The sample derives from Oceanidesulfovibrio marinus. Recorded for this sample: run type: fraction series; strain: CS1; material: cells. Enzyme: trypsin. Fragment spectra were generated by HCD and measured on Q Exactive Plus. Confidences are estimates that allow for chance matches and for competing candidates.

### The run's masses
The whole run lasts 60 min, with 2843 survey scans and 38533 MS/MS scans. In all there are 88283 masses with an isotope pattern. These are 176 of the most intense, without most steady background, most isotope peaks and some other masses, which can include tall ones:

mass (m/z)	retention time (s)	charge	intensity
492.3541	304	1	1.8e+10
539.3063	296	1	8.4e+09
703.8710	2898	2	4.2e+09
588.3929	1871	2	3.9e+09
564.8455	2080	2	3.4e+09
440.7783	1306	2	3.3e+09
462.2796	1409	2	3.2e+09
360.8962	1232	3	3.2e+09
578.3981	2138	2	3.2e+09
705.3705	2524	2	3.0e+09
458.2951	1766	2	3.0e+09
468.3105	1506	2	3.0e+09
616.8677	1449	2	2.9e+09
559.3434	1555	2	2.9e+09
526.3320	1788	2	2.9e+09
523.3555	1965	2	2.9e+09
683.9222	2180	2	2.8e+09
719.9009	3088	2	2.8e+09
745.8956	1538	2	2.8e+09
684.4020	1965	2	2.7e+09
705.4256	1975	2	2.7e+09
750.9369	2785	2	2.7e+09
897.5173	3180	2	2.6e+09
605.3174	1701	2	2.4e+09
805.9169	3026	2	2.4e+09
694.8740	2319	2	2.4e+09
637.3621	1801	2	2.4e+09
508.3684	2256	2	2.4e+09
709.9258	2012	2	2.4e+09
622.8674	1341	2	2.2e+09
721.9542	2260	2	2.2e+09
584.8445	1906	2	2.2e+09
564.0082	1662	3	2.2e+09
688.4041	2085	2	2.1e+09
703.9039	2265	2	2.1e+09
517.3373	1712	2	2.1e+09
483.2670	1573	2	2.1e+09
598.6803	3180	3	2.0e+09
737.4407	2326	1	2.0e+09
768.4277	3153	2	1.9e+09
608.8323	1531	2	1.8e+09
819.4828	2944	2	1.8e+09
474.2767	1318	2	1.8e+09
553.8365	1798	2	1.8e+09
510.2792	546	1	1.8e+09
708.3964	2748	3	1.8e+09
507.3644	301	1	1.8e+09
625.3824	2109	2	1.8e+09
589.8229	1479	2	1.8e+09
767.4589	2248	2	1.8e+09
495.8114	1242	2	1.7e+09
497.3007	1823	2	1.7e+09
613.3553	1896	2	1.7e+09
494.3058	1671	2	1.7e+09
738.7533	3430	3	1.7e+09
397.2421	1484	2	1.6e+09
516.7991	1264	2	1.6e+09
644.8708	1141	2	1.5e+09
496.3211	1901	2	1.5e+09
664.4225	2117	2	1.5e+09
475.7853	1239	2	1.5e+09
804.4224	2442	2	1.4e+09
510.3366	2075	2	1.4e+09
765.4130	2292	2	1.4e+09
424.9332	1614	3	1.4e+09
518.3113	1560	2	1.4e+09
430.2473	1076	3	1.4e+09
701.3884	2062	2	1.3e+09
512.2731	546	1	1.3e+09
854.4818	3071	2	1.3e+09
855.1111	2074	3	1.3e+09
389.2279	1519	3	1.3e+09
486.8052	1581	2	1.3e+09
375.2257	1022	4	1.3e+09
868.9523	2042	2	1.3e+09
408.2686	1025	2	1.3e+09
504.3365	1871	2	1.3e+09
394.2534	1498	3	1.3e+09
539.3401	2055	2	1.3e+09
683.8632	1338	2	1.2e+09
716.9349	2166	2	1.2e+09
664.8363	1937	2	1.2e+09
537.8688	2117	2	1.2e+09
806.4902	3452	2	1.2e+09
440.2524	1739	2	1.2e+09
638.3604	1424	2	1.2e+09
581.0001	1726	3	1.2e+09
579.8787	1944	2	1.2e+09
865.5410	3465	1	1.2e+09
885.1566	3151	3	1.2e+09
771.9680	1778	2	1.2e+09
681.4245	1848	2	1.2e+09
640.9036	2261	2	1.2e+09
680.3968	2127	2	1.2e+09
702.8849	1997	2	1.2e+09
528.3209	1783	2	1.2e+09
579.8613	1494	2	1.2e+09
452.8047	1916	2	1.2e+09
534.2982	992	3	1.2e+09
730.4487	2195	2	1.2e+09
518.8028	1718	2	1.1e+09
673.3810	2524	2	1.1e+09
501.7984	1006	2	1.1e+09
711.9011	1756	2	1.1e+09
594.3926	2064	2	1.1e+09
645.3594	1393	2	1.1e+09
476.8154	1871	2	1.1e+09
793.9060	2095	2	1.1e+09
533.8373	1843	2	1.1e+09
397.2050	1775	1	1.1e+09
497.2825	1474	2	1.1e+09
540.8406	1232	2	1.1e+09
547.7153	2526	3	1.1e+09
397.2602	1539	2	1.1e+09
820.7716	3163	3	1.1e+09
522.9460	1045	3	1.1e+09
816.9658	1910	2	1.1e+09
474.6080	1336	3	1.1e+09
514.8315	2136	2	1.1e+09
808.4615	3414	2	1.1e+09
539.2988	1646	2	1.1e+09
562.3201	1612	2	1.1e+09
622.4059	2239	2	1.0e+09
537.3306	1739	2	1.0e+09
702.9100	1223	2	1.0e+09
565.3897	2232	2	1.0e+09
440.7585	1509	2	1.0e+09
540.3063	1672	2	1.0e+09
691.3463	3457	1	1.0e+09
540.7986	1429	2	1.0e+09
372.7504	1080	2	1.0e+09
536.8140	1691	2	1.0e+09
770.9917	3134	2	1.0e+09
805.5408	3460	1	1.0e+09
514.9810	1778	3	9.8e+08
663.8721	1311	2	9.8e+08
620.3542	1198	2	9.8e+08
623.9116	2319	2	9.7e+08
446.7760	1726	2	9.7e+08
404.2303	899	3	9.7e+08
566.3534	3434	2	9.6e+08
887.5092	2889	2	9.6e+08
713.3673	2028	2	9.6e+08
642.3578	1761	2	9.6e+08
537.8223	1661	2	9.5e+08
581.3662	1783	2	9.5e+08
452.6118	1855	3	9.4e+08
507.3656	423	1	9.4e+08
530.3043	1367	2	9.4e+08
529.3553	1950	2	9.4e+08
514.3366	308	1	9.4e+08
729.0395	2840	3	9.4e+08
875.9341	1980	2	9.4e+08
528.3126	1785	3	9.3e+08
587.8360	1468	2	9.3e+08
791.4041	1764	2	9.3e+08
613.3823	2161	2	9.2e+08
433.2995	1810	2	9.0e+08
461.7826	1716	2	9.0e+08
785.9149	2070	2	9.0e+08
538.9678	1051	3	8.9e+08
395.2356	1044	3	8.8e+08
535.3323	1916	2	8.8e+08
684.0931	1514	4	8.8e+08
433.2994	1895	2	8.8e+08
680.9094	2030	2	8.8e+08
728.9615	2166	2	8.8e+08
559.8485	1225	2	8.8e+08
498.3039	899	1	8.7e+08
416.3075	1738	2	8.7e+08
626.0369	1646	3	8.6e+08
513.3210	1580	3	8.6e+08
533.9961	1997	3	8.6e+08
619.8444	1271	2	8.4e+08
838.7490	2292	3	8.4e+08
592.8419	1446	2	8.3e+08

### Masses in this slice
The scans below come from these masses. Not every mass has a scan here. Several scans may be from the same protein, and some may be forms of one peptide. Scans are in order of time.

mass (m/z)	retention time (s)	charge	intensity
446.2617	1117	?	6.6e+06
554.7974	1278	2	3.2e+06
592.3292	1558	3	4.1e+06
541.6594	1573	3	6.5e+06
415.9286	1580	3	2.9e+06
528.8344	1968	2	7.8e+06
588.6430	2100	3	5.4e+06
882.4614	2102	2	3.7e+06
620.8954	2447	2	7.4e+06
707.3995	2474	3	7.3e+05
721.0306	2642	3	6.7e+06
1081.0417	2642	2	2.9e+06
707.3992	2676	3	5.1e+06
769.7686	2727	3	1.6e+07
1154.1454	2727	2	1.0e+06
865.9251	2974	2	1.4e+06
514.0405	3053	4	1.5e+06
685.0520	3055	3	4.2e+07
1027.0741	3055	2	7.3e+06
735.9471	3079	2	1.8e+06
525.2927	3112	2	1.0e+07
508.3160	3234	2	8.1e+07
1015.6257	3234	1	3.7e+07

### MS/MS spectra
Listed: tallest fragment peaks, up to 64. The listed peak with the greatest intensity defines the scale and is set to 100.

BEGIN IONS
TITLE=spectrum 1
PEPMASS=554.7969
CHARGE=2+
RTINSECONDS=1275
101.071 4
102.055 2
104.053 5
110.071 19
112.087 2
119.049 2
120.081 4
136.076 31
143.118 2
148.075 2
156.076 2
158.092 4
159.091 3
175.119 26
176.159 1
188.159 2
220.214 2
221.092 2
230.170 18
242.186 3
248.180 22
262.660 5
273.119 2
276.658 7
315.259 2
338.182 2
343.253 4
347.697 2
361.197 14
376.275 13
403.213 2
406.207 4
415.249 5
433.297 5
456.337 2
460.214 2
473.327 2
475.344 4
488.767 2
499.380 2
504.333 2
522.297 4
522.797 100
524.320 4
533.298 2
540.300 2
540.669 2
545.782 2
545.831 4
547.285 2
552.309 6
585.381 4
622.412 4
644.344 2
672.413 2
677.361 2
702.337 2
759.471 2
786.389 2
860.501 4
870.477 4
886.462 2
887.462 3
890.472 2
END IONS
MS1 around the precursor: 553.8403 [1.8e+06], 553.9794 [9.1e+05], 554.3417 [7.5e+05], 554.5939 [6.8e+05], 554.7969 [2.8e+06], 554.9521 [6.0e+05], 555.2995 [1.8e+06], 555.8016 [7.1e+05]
Peak identities:
ion	m/z
y1 +R	175.119
b1 +(+229.16)-L	343.253
b2 +L	456.337
b3 +E	585.381
b4 +S	672.413
y1-NH3	158.092
y2-NH3	273.119
y4-CH4SO	460.214
y6-CH4SO	702.337
b6-CH4SO	870.477
a1	315.259
precursor-CH4SO++	522.797
imm(E)	102.055
imm(M)	104.053
imm(R-NH3)	112.087
cleaved tag	230.170
Likeliest peptide: (+229.16)-LLESM(+15.99)DR
Chance of being right: 0.90

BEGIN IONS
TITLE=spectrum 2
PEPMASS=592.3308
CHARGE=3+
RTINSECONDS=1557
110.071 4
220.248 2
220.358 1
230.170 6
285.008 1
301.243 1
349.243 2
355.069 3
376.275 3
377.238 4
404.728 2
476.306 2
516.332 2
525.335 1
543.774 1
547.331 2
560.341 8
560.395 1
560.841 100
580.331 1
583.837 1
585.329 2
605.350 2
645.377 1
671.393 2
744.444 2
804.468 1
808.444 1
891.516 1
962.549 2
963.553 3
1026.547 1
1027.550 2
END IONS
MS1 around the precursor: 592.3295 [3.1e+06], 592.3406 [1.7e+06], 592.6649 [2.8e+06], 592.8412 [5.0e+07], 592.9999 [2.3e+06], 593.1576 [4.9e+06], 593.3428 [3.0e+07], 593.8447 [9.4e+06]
Peak identities:
ion	m/z
y1 +K(+229.16)	376.275
y3 +AL	560.395
y5 +DE	804.468
b4	671.393
b5 +H	808.444
b5++	404.728
b7++ +YD	543.774
imm(H)	110.071
cleaved tag	230.170
Likeliest peptide: (+229.16)-LAEQHYDEALK(+229.16)
Chance of being right: 0.85
Alternatives: something unlisted [0.15]

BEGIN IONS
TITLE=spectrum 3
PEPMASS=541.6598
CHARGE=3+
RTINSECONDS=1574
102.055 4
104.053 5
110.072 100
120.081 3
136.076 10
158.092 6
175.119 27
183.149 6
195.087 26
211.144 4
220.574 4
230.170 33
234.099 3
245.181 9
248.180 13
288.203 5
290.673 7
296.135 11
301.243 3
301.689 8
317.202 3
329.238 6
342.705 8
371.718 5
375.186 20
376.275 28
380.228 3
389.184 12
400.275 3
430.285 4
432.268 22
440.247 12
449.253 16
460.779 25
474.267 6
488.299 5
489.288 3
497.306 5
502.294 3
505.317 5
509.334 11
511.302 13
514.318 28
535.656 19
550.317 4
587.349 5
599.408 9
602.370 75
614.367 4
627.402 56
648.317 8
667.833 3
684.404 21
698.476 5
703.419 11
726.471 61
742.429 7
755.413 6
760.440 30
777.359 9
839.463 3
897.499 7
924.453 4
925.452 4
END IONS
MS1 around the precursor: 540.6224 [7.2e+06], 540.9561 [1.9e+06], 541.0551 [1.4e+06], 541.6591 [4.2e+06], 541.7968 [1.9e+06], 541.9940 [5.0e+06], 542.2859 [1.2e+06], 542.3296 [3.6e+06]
Peak identities:
ion	m/z
y1 +K(+229.16)	376.275
y2 +E	505.317
y3 +P	602.370
y3++	301.689
y4 +T	703.419
y5 +G	760.440
y6 +H	897.499
y6++	449.253
b1 +(+229.16)-V	329.238
b2 +A	400.275
b3 +N	514.318
b4 +L	627.402
b5 +V	726.471
b6++ +H	432.268
b7++ +G	460.779
b8++ +T	511.302
y5-H2O	742.429
y5-H2O++	371.718
y6-H2O++	440.247
b8-H2O++	502.294
a1	301.243
a4	599.408
a5	698.476
precursor-H2O+++	535.656
int. HG	195.087
int. HGT	296.135
imm(E)	102.055
imm(H)	110.072
cleaved tag	230.170
Likeliest peptide: (+229.16)-VANLVHGTPEK(+229.16)
Chance of being right: 0.99

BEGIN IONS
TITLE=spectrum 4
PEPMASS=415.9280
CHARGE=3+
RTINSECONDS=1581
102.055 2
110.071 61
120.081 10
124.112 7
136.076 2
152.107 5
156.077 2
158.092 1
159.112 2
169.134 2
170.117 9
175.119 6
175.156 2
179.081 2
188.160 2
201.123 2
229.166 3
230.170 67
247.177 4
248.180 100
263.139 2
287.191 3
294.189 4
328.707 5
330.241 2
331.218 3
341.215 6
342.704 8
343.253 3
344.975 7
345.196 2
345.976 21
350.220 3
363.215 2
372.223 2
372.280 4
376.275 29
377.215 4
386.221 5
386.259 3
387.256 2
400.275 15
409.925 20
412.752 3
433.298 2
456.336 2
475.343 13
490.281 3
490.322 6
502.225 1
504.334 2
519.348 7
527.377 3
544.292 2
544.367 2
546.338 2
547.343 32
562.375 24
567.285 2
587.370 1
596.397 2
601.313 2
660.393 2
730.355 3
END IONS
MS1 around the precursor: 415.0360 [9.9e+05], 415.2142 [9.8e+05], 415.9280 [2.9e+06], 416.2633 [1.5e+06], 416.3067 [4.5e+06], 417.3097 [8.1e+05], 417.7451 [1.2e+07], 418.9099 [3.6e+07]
Peak identities:
ion	m/z
y1 +K(+229.16)	376.275
y2 +V	475.343
y3 +S	562.375
y4++ +H	350.220
b1 +(+229.16)-G	287.191
b2 +L	400.275
b3 +F	547.343
b4++ +H	342.704
b5++ +S	386.221
y3-H2O	544.367
y4-H2O++	341.215
b5-H2O++	377.215
a2	372.280
a3	519.348
precursor-H2O+++	409.925
imm(H)	110.071
imm(F)	120.081
cleaved tag	230.170
Likeliest peptide: (+229.16)-GLFHSVK(+229.16)
Chance of being right: 0.99

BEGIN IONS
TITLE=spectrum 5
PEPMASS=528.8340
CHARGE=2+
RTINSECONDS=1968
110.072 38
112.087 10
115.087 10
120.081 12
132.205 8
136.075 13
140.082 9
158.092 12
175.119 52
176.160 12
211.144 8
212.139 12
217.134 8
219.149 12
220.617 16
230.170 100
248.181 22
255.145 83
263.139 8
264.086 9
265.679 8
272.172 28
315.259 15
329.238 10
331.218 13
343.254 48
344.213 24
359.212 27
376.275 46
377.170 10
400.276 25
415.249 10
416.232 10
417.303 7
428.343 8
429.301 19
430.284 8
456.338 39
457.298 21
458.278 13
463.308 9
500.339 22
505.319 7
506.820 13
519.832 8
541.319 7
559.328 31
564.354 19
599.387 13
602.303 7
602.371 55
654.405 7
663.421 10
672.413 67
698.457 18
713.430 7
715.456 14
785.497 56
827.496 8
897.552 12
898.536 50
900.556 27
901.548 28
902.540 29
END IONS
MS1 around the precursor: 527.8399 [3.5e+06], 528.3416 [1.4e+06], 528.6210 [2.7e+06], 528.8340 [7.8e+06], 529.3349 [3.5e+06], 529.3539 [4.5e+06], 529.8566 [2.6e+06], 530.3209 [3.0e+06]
Peak identities:
ion	m/z
y1 +R	175.119
y2 +P	272.172
y5 +TLL	599.387
y6 +V	698.457
b1 +(+229.16)-E	359.212
b2 +V	458.278
b3 +T	559.328
b4 +L	672.413
b5 +L	785.497
y1-NH3	158.092
y2-NH3	255.145
b3-H2O	541.319
b4-H2O	654.405
a1	331.218
a2	430.284
precursor-H2O++	519.832
imm(R-NH3)	112.087
cleaved tag	230.170
Likeliest peptide: (+229.16)-EVTLLPR
Chance of being right: 0.99

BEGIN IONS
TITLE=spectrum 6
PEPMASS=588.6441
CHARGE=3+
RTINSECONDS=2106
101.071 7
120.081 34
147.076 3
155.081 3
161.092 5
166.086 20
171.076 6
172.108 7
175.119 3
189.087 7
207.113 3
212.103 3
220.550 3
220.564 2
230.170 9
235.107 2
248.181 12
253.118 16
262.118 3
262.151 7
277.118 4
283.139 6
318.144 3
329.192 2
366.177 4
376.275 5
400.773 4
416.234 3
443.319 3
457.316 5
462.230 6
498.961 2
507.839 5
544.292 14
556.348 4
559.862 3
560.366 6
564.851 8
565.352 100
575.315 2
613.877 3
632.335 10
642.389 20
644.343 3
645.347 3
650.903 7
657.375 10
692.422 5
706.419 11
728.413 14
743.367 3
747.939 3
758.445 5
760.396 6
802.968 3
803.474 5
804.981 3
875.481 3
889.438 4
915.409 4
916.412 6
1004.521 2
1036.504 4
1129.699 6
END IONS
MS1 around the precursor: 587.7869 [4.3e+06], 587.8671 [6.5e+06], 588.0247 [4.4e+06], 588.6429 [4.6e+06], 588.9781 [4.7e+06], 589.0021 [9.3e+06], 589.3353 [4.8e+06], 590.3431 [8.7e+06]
Peak identities:
ion	m/z
y1 +R	175.119
y2 +S	262.151
y4 +AE	462.230
y5 +L	575.315
y6 +G	632.335
y7 +Q	760.396
y8 +E	889.438
y9 +F	1036.504
b2 +(+229.16)-AD	416.234
b3 +Q	544.292
b4 +L	657.375
b5 +A	728.413
b6 +F	875.481
b7 +E	1004.521
y7-NH3	743.367
imm(Q)	101.071
imm(F)	120.081
cleaved tag	230.170
Likeliest peptide: (+229.16)-ADQLAFEQGLAESR
Chance of being right: 0.99

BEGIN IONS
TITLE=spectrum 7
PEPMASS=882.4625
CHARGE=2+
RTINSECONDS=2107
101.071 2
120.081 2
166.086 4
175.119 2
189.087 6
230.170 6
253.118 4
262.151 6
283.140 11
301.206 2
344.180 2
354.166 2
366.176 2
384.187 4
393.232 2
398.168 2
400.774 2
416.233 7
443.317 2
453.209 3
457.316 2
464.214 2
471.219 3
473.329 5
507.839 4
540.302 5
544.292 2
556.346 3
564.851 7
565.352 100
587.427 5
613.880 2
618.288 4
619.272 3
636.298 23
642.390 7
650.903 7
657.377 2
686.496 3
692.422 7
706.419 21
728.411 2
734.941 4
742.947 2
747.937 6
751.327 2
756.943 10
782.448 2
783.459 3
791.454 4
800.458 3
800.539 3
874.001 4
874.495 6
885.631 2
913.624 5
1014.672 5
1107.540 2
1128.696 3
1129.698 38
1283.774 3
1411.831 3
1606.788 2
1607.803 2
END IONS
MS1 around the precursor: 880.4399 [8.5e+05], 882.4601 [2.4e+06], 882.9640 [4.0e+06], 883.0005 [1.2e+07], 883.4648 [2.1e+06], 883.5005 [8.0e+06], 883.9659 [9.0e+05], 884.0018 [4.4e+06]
The same neutral mass as scan 6, at another charge and at about the same time. Recurring here: scan 6's b2, b3, b4, b5, y1 and y2.
Peak identities:
ion	m/z
y1 +R	175.119
y2 +S	262.151
y10	1107.540
b1 +(+229.16)-A	301.206
b2 +D	416.233
b3 +Q	544.292
b4 +L	657.377
b5 +A	728.411
imm(Q)	101.071
imm(F)	120.081
cleaved tag	230.170
Likeliest peptide: (+229.16)-ADQLAFEQGLAESR
Chance of being right: 0.90

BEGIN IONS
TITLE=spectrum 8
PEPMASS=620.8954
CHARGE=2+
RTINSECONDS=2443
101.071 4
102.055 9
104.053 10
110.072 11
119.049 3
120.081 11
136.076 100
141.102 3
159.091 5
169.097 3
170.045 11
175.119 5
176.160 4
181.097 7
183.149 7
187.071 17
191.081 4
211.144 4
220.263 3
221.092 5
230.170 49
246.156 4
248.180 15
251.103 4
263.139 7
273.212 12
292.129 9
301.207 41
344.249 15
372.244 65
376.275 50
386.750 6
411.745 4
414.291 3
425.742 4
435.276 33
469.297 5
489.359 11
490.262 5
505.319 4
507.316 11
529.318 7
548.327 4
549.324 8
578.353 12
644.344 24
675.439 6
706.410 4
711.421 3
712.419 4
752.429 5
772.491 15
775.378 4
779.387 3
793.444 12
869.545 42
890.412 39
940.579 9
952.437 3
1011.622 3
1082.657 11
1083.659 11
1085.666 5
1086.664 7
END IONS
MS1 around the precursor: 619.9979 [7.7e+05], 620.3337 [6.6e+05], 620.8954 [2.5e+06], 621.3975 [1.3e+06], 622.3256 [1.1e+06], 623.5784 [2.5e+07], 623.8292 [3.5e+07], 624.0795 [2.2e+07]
Peak identities:
ion	m/z
y1 +K(+229.16)	376.275
y2 +L	489.359
y3 +W	675.439
y4 +P	772.491
y4++	386.750
y5 +P	869.545
y5++	435.276
y6 +A	940.579
b1 +(+229.16)-A	301.207
b2 +A	372.244
b3 +P	469.297
b5 +PW	752.429
a1	273.212
a2	344.249
imm(W)	159.091
cleaved tag	230.170
Likeliest peptide: (+229.16)-AAPPWLK(+229.16)
Chance of being right: 0.99

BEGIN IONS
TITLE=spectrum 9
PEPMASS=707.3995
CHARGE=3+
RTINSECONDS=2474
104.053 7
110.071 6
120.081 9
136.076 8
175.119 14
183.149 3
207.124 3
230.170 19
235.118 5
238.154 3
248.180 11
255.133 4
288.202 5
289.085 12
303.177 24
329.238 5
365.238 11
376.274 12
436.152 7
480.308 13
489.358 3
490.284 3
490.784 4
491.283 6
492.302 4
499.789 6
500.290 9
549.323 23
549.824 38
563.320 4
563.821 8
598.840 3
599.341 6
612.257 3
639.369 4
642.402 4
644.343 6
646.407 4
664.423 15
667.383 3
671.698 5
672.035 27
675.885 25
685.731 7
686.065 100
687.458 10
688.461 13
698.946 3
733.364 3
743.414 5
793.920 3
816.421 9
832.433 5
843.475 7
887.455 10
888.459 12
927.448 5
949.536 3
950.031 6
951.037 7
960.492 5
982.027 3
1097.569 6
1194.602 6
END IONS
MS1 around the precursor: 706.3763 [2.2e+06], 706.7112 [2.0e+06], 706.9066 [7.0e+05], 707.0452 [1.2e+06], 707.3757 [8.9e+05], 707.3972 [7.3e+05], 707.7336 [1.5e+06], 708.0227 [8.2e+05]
Peak identities:
ion	m/z
y1 +R	175.119
b5++	480.308
b9++	642.402
b10++ +I	698.946
b12++ +C(+57.02)E	843.475
y10-CH4SO	1097.569
precursor-CH4SO+++	686.065
imm(M)	104.053
cleaved tag	230.170
Likeliest peptide: (+229.16)-MAGLK(+229.16)PAGVIC(+57.02)EIM(+15.99)R
Chance of being right: 0.90

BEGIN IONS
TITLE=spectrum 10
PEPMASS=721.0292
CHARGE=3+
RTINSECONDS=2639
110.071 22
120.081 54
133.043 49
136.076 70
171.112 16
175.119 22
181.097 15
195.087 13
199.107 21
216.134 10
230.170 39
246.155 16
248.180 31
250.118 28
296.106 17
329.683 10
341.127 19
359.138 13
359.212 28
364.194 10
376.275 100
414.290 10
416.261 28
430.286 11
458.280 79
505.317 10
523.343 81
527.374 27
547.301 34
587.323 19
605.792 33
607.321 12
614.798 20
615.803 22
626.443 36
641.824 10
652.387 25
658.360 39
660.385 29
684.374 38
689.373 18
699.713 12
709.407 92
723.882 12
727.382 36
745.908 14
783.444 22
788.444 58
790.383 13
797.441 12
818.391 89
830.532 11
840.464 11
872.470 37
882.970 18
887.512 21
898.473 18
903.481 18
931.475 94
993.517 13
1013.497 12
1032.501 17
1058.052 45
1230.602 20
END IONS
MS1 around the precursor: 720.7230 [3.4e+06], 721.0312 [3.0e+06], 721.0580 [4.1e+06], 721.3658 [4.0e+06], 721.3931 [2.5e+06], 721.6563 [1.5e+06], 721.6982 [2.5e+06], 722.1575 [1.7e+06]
Peak identities:
ion	m/z
y1 +K(+229.16)	376.275
y2 +F	523.343
y3 +E	652.387
y4 +G	709.407
y5 +Y	872.470
y6 +C(+57.02)	1032.501
y8 +PT	1230.602
y8++	615.803
b2 +(+229.16)-ID	458.280
b3 +E	587.323
b4 +A	658.360
b5 +C(+57.02)	818.391
b6 +L	931.475
a2	430.286
a6	903.481
int. PT-CO	171.112
int. PT-H2O	181.097
int. PT	199.107
int. PTC(+57.02)-H2O	341.127
int. PTC(+57.02)	359.138
imm(F)	120.081
imm(C(cam))	133.043
imm(Y)	136.076
cleaved tag	230.170
Likeliest peptide: (+229.16)-IDEAC(+57.02)LPTC(+57.02)YGEFK(+229.16)
Chance of being right: 0.99

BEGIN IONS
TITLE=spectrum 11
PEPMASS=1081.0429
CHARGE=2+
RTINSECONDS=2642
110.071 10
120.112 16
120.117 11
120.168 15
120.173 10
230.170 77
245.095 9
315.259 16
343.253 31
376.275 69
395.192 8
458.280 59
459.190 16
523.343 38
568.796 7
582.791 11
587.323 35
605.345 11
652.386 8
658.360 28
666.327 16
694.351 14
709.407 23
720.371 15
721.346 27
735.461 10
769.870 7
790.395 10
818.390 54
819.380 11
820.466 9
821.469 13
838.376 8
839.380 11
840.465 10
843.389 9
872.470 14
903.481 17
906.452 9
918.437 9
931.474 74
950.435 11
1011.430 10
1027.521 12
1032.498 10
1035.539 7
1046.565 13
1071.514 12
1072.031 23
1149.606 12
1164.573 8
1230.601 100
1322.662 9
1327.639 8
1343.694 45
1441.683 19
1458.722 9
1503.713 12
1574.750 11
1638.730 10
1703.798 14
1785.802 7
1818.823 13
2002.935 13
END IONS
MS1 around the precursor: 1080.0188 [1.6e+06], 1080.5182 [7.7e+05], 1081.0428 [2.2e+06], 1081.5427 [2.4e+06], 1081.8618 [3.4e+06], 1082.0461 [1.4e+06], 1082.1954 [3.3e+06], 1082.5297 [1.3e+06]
The same neutral mass as scan 10, in a different charge state and at about the same time. Shared peaks include that scan's b6, y1, y2, y3, y4, y5, y6 and y8.
Peak identities:
ion	m/z
y1 +K(+229.16)	376.275
y2 +F	523.343
y3 +E	652.386
y4 +G	709.407
y5 +Y	872.470
y6 +C(+57.02)	1032.498
y8 +PT	1230.601
y9 +L	1343.694
y10 +C(+57.02)	1503.713
y11 +A	1574.750
y12 +E	1703.798
y13 +D	1818.823
b1 +(+229.16)-I	343.253
b2 +D	458.280
b3 +E	587.323
b4 +A	658.360
b5 +C(+57.02)	818.390
b6 +L	931.474
b12	1638.730
b13 +F	1785.802
y12-H2O++	843.389
a1	315.259
a5	790.395
a6	903.481
precursor-H2O++	1072.031
cleaved tag	230.170
Likeliest peptide: (+229.16)-IDEAC(+57.02)LPTC(+57.02)YGEFK(+229.16)
Chance of being right: 0.99

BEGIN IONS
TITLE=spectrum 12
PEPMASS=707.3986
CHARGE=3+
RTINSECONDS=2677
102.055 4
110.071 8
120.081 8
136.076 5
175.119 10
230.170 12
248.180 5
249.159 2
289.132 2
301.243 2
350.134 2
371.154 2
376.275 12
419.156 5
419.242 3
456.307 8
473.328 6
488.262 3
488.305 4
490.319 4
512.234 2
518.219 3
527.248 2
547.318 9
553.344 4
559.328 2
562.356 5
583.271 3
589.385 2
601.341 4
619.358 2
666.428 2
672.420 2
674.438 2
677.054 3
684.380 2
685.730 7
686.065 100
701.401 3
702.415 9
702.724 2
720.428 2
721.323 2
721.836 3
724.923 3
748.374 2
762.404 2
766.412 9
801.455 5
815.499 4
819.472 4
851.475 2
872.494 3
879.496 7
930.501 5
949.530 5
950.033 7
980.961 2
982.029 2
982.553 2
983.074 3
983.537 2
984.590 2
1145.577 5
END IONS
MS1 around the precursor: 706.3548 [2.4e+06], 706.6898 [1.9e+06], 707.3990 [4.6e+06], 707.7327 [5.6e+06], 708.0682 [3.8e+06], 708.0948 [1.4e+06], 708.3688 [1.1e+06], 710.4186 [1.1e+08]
Peak identities:
ion	m/z
y1 +R	175.119
y3 +IM	419.242
y10	1145.577
y14++	872.494
b5++	488.305
b12++	851.475
y2-NH3	289.132
precursor-CH4SO+++	686.065
imm(E)	102.055
cleaved tag	230.170
Likeliest peptide: (+229.16)-M(+15.99)AGLK(+229.16)PAGVIC(+57.02)EIMR
Chance of being right: 0.90

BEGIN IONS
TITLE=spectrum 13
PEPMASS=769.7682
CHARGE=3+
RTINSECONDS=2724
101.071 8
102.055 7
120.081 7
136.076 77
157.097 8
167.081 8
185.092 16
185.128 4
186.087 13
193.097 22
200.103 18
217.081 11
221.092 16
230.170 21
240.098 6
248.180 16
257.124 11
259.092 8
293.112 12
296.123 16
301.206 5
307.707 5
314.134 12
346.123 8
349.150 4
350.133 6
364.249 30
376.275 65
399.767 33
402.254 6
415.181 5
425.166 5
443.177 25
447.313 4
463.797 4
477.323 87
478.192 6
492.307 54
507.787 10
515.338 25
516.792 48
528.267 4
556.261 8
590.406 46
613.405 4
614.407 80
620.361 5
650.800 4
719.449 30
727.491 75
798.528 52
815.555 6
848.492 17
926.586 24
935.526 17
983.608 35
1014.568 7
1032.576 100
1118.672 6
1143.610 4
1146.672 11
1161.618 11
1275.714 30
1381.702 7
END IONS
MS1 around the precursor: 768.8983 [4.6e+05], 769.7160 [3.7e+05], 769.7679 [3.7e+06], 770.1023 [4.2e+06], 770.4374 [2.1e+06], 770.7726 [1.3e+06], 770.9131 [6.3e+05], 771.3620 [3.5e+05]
Peak identities:
ion	m/z
y1 +K(+229.16)	376.275
y2 +T	477.323
y3 +L	590.406
y4 +E	719.449
y5 +E	848.492
y6 +S	935.526
y7 +P	1032.576
y7++	516.792
y8 +E	1161.618
y10 +GY	1381.702
b1 +(+229.16)-A	301.206
b2 +T	402.254
b3 +L	515.338
b4 +V	614.407
b5 +L	727.491
b6 +A	798.528
b7 +Q	926.586
b8 +G	983.608
b9 +Y	1146.672
b10 +E	1275.714
y7-H2O	1014.568
y7-H2O++	507.787
y8-H2O	1143.610
a9	1118.672
int. PS-CO	157.097
int. PS-H2O	167.081
int. PS	185.092
int. LA	185.128
int. QG	186.087
int. GY-CO	193.097
int. AQ	200.103
int. SE	217.081
int. GY	221.092
int. AQG	257.124
int. EE	259.092
int. YE	293.112
int. EPS-H2O	296.123
int. EPS	314.134
int. SEE	346.123
int. QGY	349.150
int. GYE	350.133
int. EPSE	443.177
int. QGYE	478.192
int. PSEEL	556.261
imm(Q)	101.071
imm(E)	102.055
imm(Y)	136.076
cleaved tag	230.170
Likeliest peptide: (+229.16)-ATLVLAQGYEPSEELTK(+229.16)
Chance of being right: 0.99

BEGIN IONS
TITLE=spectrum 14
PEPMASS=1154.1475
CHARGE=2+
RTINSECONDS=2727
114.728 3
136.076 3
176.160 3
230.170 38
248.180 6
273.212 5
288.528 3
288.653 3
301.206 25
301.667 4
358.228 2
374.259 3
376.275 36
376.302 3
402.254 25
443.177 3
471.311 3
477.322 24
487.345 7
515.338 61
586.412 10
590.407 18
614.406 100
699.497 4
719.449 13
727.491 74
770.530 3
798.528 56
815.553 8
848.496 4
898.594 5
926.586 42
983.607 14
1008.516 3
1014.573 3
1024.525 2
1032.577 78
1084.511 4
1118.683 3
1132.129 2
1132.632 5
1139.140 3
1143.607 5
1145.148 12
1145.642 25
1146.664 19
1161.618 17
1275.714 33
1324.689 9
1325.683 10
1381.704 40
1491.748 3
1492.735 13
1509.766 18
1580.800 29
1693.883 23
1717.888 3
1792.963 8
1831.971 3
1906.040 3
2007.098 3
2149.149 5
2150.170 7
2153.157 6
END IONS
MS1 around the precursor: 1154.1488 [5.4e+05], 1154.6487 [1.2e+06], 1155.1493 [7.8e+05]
Same neutral mass as scan 13, at another charge and at about the same time. Shared peaks include scan 13's y1, y2, y3, y4, y5, y7, y8 and y10.
Peak identities:
ion	m/z
y1 +K(+229.16)	376.275
y2 +T	477.322
y3 +L	590.407
y4 +E	719.449
y5 +E	848.496
y7 +PS	1032.577
y8 +E	1161.618
y9 +Y	1324.689
y10 +G	1381.704
y11 +Q	1509.766
y12 +A	1580.800
y13 +L	1693.883
y14 +V	1792.963
y15 +L	1906.040
y16 +T	2007.098
b1 +(+229.16)-A	301.206
b2 +T	402.254
b3 +L	515.338
b4 +V	614.406
b5 +L	727.491
b6 +A	798.528
b7 +Q	926.586
b8 +G	983.607
b9 +Y	1146.664
b10 +E	1275.714
b14	1717.888
y7-H2O	1014.573
y8-H2O	1143.607
y11-H2O	1491.748
y11-NH3	1492.735
a1	273.212
a2	374.259
a3	487.345
a4	586.412
a5	699.497
a6	770.530
a7	898.594
a9	1118.683
precursor-H2O++	1145.148
precursor-NH3++	1145.642
int. EPSE	443.177
imm(Y)	136.076
cleaved tag	230.170
y9 iso1	1325.683
Likeliest peptide: (+229.16)-ATLVLAQGYEPSEELTK(+229.16)
Chance of being right: 0.99

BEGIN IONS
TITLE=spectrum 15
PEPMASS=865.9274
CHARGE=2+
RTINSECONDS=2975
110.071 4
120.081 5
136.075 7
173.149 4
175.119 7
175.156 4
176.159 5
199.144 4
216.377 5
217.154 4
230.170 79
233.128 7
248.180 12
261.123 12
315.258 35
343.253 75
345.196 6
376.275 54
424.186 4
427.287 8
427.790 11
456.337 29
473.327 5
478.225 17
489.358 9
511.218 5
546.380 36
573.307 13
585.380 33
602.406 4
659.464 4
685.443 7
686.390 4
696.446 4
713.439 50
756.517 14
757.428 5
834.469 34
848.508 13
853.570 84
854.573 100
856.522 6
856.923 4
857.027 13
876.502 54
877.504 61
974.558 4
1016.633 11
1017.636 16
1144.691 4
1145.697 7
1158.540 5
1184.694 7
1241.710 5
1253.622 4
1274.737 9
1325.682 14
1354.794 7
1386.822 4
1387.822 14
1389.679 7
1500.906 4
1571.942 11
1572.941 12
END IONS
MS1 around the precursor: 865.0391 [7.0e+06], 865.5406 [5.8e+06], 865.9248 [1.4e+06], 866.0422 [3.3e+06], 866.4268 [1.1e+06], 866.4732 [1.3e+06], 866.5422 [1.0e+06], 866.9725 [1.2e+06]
Peak identities:
ion	m/z
y1 +R	175.119
y4 +ESS	478.225
y10	1158.540
b1 +(+229.16)-D	345.196
b3 +LD	573.307
b4 +L	686.390
b5 +A	757.428
b9	1253.622
precursor-H2O++	856.923
imm(F)	120.081
cleaved tag	230.170
Likeliest peptide: (+229.16)-DLDLAFFSN(+0.98)ESSR
Chance of being right: 0.50
Alternatives: something unlisted [0.50]

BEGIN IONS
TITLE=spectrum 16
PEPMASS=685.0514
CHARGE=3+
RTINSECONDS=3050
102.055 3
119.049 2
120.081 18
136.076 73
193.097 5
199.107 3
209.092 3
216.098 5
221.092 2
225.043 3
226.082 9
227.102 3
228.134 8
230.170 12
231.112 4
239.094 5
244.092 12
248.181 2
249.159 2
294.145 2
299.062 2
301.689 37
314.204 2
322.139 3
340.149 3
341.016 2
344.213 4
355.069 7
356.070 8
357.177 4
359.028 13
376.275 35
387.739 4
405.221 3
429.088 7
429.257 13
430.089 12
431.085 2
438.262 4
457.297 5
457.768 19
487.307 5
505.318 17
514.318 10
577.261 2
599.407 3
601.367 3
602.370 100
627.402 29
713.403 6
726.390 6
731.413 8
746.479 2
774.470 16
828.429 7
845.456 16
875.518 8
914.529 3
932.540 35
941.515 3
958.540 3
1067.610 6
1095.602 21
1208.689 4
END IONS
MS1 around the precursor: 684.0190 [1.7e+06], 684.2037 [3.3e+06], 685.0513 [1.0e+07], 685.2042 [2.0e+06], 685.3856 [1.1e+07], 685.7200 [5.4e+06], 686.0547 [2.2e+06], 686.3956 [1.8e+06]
Peak identities:
ion	m/z
y1 +K(+229.16)	376.275
y2 +E	505.318
y3 +P	602.370
y3++	301.689
y4 +E	731.413
y5 +N	845.456
y6 +L	958.540
b1 +(+229.16)-N	344.213
b2 +L	457.297
b3 +G	514.318
b4 +L	627.402
b5 +F	774.470
b6 +T	875.518
b7 +G	932.540
b8 +Y	1095.602
b9 +L	1208.689
y2-H2O	487.307
y4-H2O	713.403
y5-NH3	828.429
y6-NH3	941.515
b7-H2O	914.529
a4	599.407
a5	746.479
a8	1067.610
int. GY-CO	193.097
int. EP-CO	199.107
int. EP-H2O	209.092
int. NE-CO	216.098
int. GY	221.092
int. NE-H2O	226.082
int. EP	227.102
int. LN	228.134
int. NE	244.092
int. TGY	322.139
int. LNE	357.177
imm(E)	102.055
imm(F)	120.081
imm(Y)	136.076
cleaved tag	230.170
Likeliest peptide: (+229.16)-NLGLFTGYLNEPEK(+229.16)
Chance of being right: 0.99

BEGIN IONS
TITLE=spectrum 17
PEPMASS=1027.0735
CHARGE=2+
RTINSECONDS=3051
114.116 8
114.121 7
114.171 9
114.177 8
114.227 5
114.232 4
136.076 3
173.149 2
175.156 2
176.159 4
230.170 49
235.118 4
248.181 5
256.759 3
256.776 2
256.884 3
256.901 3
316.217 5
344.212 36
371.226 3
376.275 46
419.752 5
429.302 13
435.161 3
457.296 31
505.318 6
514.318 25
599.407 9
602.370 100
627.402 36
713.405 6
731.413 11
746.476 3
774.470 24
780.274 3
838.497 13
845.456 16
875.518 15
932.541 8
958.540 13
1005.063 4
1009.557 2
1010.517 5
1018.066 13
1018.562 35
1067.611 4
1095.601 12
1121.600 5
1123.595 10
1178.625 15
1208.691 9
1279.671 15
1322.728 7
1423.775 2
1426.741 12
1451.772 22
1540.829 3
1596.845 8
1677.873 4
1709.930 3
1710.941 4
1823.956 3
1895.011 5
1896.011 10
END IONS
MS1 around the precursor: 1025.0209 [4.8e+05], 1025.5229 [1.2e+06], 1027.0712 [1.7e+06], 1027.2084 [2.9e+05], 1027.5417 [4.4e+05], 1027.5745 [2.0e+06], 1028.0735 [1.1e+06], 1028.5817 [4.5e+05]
Same neutral mass as scan 16, at another charge and at about the same time. The peaks in common include scan 16's b8, b9, y1, y2, y3, y4, y5 and y6.
Peak identities:
ion	m/z
y1 +K(+229.16)	376.275
y2 +E	505.318
y3 +P	602.370
y4 +E	731.413
y5 +N	845.456
y6 +L	958.540
y7 +Y	1121.600
y8 +G	1178.625
y9 +T	1279.671
y10 +F	1426.741
y12 +GL	1596.845
y13 +L	1709.930
b1 +(+229.16)-N	344.212
b2 +L	457.296
b3 +G	514.318
b4 +L	627.402
b5 +F	774.470
b6 +T	875.518
b7 +G	932.541
b8 +Y	1095.601
b9 +L	1208.691
b10 +N	1322.728
b11 +E	1451.772
b13 +PE	1677.873
y4-H2O	713.405
a1	316.217
a2	429.302
a4	599.407
a5	746.476
a8	1067.611
a11	1423.775
precursor-H2O++	1018.066
precursor-NH3++	1018.562
imm(Y)	136.076
cleaved tag	230.170
y13 iso1	1710.941
Likeliest peptide: (+229.16)-NLGLFTGYLNEPEK(+229.16)
Chance of being right: 0.99

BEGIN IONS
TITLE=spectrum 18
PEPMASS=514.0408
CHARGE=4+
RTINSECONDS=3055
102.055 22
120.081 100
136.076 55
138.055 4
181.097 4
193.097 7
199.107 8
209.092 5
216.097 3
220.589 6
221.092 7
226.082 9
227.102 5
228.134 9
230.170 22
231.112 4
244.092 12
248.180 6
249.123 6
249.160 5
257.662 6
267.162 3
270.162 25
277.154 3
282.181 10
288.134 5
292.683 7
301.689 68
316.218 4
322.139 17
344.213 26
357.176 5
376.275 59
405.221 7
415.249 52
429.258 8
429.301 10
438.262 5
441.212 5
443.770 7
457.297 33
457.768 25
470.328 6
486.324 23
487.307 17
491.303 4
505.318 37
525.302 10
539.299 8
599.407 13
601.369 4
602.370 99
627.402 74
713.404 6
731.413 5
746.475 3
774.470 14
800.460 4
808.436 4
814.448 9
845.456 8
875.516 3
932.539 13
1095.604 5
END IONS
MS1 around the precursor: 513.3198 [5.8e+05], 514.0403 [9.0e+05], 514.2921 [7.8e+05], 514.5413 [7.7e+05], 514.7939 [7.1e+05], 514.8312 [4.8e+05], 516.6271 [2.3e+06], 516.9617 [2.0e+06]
The same neutral mass as scan 17, in a different charge state and at about the same time. The peaks in common include that scan's b6, b7, b8, y1, y2, y3, y4 and y5.
Peak identities:
ion	m/z
y1 +K(+229.16)	376.275
y2 +E	505.318
y3 +P	602.370
y3++	301.689
y4 +E	731.413
y5 +N	845.456
b1 +(+229.16)-N	344.213
b2 +L	457.297
b4 +GL	627.402
b5 +F	774.470
b6 +T	875.516
b7 +G	932.539
b8 +Y	1095.604
y2-H2O	487.307
y3-H2O++	292.683
y4-H2O	713.404
a1	316.218
a2	429.301
a3	486.324
a4	599.407
a5	746.475
int. GY-CO	193.097
int. EP-CO	199.107
int. EP-H2O	209.092
int. NE-CO	216.097
int. GY	221.092
int. NE-H2O	226.082
int. EP	227.102
int. LN	228.134
int. FT-H2O	231.112
int. NE	244.092
int. FT	249.123
int. YL-CO	249.160
int. YL	277.154
int. TGY	322.139
int. LNE	357.176
imm(E)	102.055
imm(F)	120.081
imm(Y)	136.076
cleaved tag	230.170
Likeliest peptide: (+229.16)-NLGLFTGYLNEPEK(+229.16)
Chance of being right: 0.99

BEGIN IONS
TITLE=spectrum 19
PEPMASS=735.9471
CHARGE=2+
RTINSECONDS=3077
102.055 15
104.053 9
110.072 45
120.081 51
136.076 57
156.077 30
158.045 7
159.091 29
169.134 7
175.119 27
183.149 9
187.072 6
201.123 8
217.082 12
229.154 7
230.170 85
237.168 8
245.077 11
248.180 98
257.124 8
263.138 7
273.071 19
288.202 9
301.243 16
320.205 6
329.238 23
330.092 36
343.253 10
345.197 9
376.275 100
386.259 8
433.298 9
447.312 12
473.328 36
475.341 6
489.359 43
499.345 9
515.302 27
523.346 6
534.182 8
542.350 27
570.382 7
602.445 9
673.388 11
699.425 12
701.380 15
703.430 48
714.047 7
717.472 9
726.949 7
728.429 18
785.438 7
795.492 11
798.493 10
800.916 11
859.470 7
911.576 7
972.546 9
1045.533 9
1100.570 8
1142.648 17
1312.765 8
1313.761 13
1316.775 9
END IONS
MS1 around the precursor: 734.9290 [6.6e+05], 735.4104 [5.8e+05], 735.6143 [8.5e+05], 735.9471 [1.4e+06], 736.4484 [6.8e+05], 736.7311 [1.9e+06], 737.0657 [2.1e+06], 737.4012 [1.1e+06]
Peak identities:
ion	m/z
y1 +R	175.119
y6	673.388
y9 +AEV	972.546
y11 +GL	1142.648
b1 +(+229.16)-V	329.238
b2 +G	386.259
b3 +L	499.345
b4 +A	570.382
b5 +E	699.425
b6 +V	798.493
b7 +I	911.576
a1	301.243
precursor-H2O++	726.949
imm(E)	102.055
cleaved tag	230.170
Likeliest peptide: (+229.16)-VGLAEVILSNAR
Chance of being right: 0.90

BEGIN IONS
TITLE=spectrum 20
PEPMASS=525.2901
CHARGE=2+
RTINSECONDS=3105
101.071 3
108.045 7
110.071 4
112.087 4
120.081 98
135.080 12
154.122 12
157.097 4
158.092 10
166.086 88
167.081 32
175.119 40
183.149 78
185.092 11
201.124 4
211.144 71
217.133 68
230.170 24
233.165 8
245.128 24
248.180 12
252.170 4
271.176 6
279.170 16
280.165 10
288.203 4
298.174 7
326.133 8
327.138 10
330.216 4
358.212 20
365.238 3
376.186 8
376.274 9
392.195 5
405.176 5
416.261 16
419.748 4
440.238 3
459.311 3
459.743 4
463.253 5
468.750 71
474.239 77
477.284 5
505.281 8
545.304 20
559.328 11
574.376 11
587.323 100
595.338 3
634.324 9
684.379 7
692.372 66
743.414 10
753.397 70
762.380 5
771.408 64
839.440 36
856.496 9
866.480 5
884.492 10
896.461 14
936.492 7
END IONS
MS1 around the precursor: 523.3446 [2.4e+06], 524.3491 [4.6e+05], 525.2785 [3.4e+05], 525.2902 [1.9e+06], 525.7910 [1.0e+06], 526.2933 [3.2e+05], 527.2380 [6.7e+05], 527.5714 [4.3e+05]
Peak identities:
ion	m/z
y1 +F	166.086
y2 +L	279.170
y4 +PS	463.253
b2 +(+229.16)-ED	474.239
b3 +I	587.323
b4 +P	684.379
b5 +S	771.408
b6 +L	884.492
b5-H2O	753.397
b6-H2O	866.480
a3	559.328
a5	743.414
a6	856.496
int. IPS-H2O	280.165
int. IPS	298.174
imm(F)	120.081
cleaved tag	230.170
Likeliest peptide: (+229.16)-EDIPSLF
Chance of being right: 0.95

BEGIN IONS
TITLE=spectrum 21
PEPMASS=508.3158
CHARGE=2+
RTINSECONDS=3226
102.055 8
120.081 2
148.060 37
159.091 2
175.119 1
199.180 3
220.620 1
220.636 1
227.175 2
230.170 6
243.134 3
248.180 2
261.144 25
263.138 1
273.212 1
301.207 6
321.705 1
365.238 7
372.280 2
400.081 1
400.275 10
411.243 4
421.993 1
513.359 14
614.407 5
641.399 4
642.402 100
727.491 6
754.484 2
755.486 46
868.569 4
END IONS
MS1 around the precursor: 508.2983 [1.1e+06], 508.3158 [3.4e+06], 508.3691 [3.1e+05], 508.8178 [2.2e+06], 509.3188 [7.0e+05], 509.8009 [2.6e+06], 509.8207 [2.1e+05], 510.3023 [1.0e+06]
Peak identities:
ion	m/z
y1 +E	148.060
y2 +L	261.144
b1 +(+229.16)-A	301.207
b2 +V	400.275
b3 +L	513.359
b4 +E	642.402
b5 +I	755.486
b6 +L	868.569
y2-H2O	243.134
a1	273.212
a2	372.280
a4	614.407
a5	727.491
int. IL-CO	199.180
int. IL	227.175
imm(E)	102.055
cleaved tag	230.170
Likeliest peptide: (+229.16)-AVLEILE
Chance of being right: 0.98

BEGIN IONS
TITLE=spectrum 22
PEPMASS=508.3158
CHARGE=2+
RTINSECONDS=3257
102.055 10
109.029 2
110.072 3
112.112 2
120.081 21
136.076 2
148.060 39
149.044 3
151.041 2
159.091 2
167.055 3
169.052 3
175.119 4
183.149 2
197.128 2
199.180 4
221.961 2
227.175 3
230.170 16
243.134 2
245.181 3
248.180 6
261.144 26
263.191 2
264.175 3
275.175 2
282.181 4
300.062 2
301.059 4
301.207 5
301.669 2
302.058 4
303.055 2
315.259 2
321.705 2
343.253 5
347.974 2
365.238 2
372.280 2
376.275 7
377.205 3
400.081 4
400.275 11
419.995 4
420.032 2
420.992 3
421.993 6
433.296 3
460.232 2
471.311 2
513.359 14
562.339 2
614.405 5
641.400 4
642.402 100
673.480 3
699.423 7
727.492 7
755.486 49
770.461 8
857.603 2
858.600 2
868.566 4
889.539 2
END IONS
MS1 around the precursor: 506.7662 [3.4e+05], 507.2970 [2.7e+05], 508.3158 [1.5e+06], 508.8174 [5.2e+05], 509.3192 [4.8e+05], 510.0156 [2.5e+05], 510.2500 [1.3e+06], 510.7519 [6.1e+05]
Same precursor as scan 21. The peaks in common include scan 21's b1, b2, b3, b4, b5, b6, y1 and y2.
Peak identities:
ion	m/z
y1 +E	148.060
y2 +L	261.144
b1 +(+229.16)-A	301.207
b2 +V	400.275
b3 +L	513.359
b4 +E	642.402
b5 +I	755.486
b6 +L	868.566
y2-H2O	243.134
a2	372.280
a4	614.405
a5	727.492
int. IL-CO	199.180
int. IL	227.175
imm(E)	102.055
cleaved tag	230.170
Likeliest peptide: (+229.16)-AVLEILE
Chance of being right: 0.98

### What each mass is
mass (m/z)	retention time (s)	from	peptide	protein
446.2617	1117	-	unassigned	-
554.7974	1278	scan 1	(+229.16)-LLESM(+15.99)DR	Tetratricopeptide repeat protein (A0ABX6NCG9)
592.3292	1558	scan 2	(+229.16)-LAEQHYDEALK(+229.16)	Tetratricopeptide repeat protein (A0ABX6NCG9)
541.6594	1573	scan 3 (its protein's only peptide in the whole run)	(+229.16)-VANLVHGTPEK(+229.16)	Uncharacterized protein (A0A6P1ZJ68) (rests on one peptide)
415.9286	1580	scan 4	(+229.16)-GLFHSVK(+229.16)	PAS domain-containing sensor histidine kinase (A0ABX6NH37)
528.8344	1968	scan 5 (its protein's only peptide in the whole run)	(+229.16)-EVTLLPR	DUF2239 family protein (A0ABX6NGY8) (rests on one peptide)
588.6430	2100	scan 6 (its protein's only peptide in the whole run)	(+229.16)-ADQLAFEQGLAESR	TlyA family RNA methyltransferase (A0ABX6NIH5) (rests on one peptide)
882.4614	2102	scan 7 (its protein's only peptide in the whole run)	(+229.16)-ADQLAFEQGLAESR	TlyA family RNA methyltransferase (A0ABX6NIH5) (rests on one peptide)
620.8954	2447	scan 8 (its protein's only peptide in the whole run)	(+229.16)-AAPPWLK(+229.16)	Tetratricopeptide repeat protein (A0ABX6NGB3) (rests on one peptide)
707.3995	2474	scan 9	(+229.16)-MAGLK(+229.16)PAGVIC(+57.02)EIM(+15.99)R	ribBA
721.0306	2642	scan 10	(+229.16)-IDEAC(+57.02)LPTC(+57.02)YGEFK(+229.16)	ribBA
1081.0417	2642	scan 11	(+229.16)-IDEAC(+57.02)LPTC(+57.02)YGEFK(+229.16)	ribBA
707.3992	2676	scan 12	(+229.16)-M(+15.99)AGLK(+229.16)PAGVIC(+57.02)EIMR	ribBA
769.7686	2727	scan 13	(+229.16)-ATLVLAQGYEPSEELTK(+229.16)	Acyl-CoA synthetase (A0ABX6NL35)
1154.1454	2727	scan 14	(+229.16)-ATLVLAQGYEPSEELTK(+229.16)	Acyl-CoA synthetase (A0ABX6NL35)
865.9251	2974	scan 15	(+229.16)-DLDLAFFSN(+0.98)ESSR (only a guess)	Acyl-CoA synthetase (A0ABX6NL35), if the peptide is right
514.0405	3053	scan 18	(+229.16)-NLGLFTGYLNEPEK(+229.16)	Acyl-CoA synthetase (A0ABX6NL35)
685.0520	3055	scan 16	(+229.16)-NLGLFTGYLNEPEK(+229.16)	Acyl-CoA synthetase (A0ABX6NL35)
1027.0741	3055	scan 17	(+229.16)-NLGLFTGYLNEPEK(+229.16)	Acyl-CoA synthetase (A0ABX6NL35)
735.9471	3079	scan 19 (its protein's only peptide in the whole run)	(+229.16)-VGLAEVILSNAR	DUF362 domain-containing protein (A0ABX6NE12) (rests on one peptide)
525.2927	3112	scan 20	(+229.16)-EDIPSLF	PAS domain-containing sensor histidine kinase (A0ABX6NH37)
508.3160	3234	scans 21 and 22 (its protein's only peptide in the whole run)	(+229.16)-AVLEILE	khpA (rests on one peptide)
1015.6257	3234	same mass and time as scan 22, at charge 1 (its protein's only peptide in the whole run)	(+229.16)-AVLEILE	khpA (rests on one peptide)

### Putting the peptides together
- Scans 1 and 2: 2 peptides of Tetratricopeptide repeat protein (E8L03_04855, A0ABX6NCG9). These scans cover residues 129-139 and 395-401 of its 569 residues.
- Scans 4 and 20: 2 peptides of PAS domain-containing sensor histidine kinase (E8L03_10635, A0ABX6NH37). These scans cover residues 14-20 and 70-76 of its 355 residues.
- Scans 9, 10, 11 and 12: 2 peptides of Riboflavin biosynthesis protein RibBA (ribBA, A0A6M4X8P4). These scans cover residues 153-167 and 210-223 of its 413 residues.
- Scans 13, 14, 16, 17 and 18: 2 peptides of Acyl-CoA synthetase (E8L03_16655, A0ABX6NL35). These scans cover residues 403-416 and 491-507 of its 553 residues. Scan 15 may belong here too.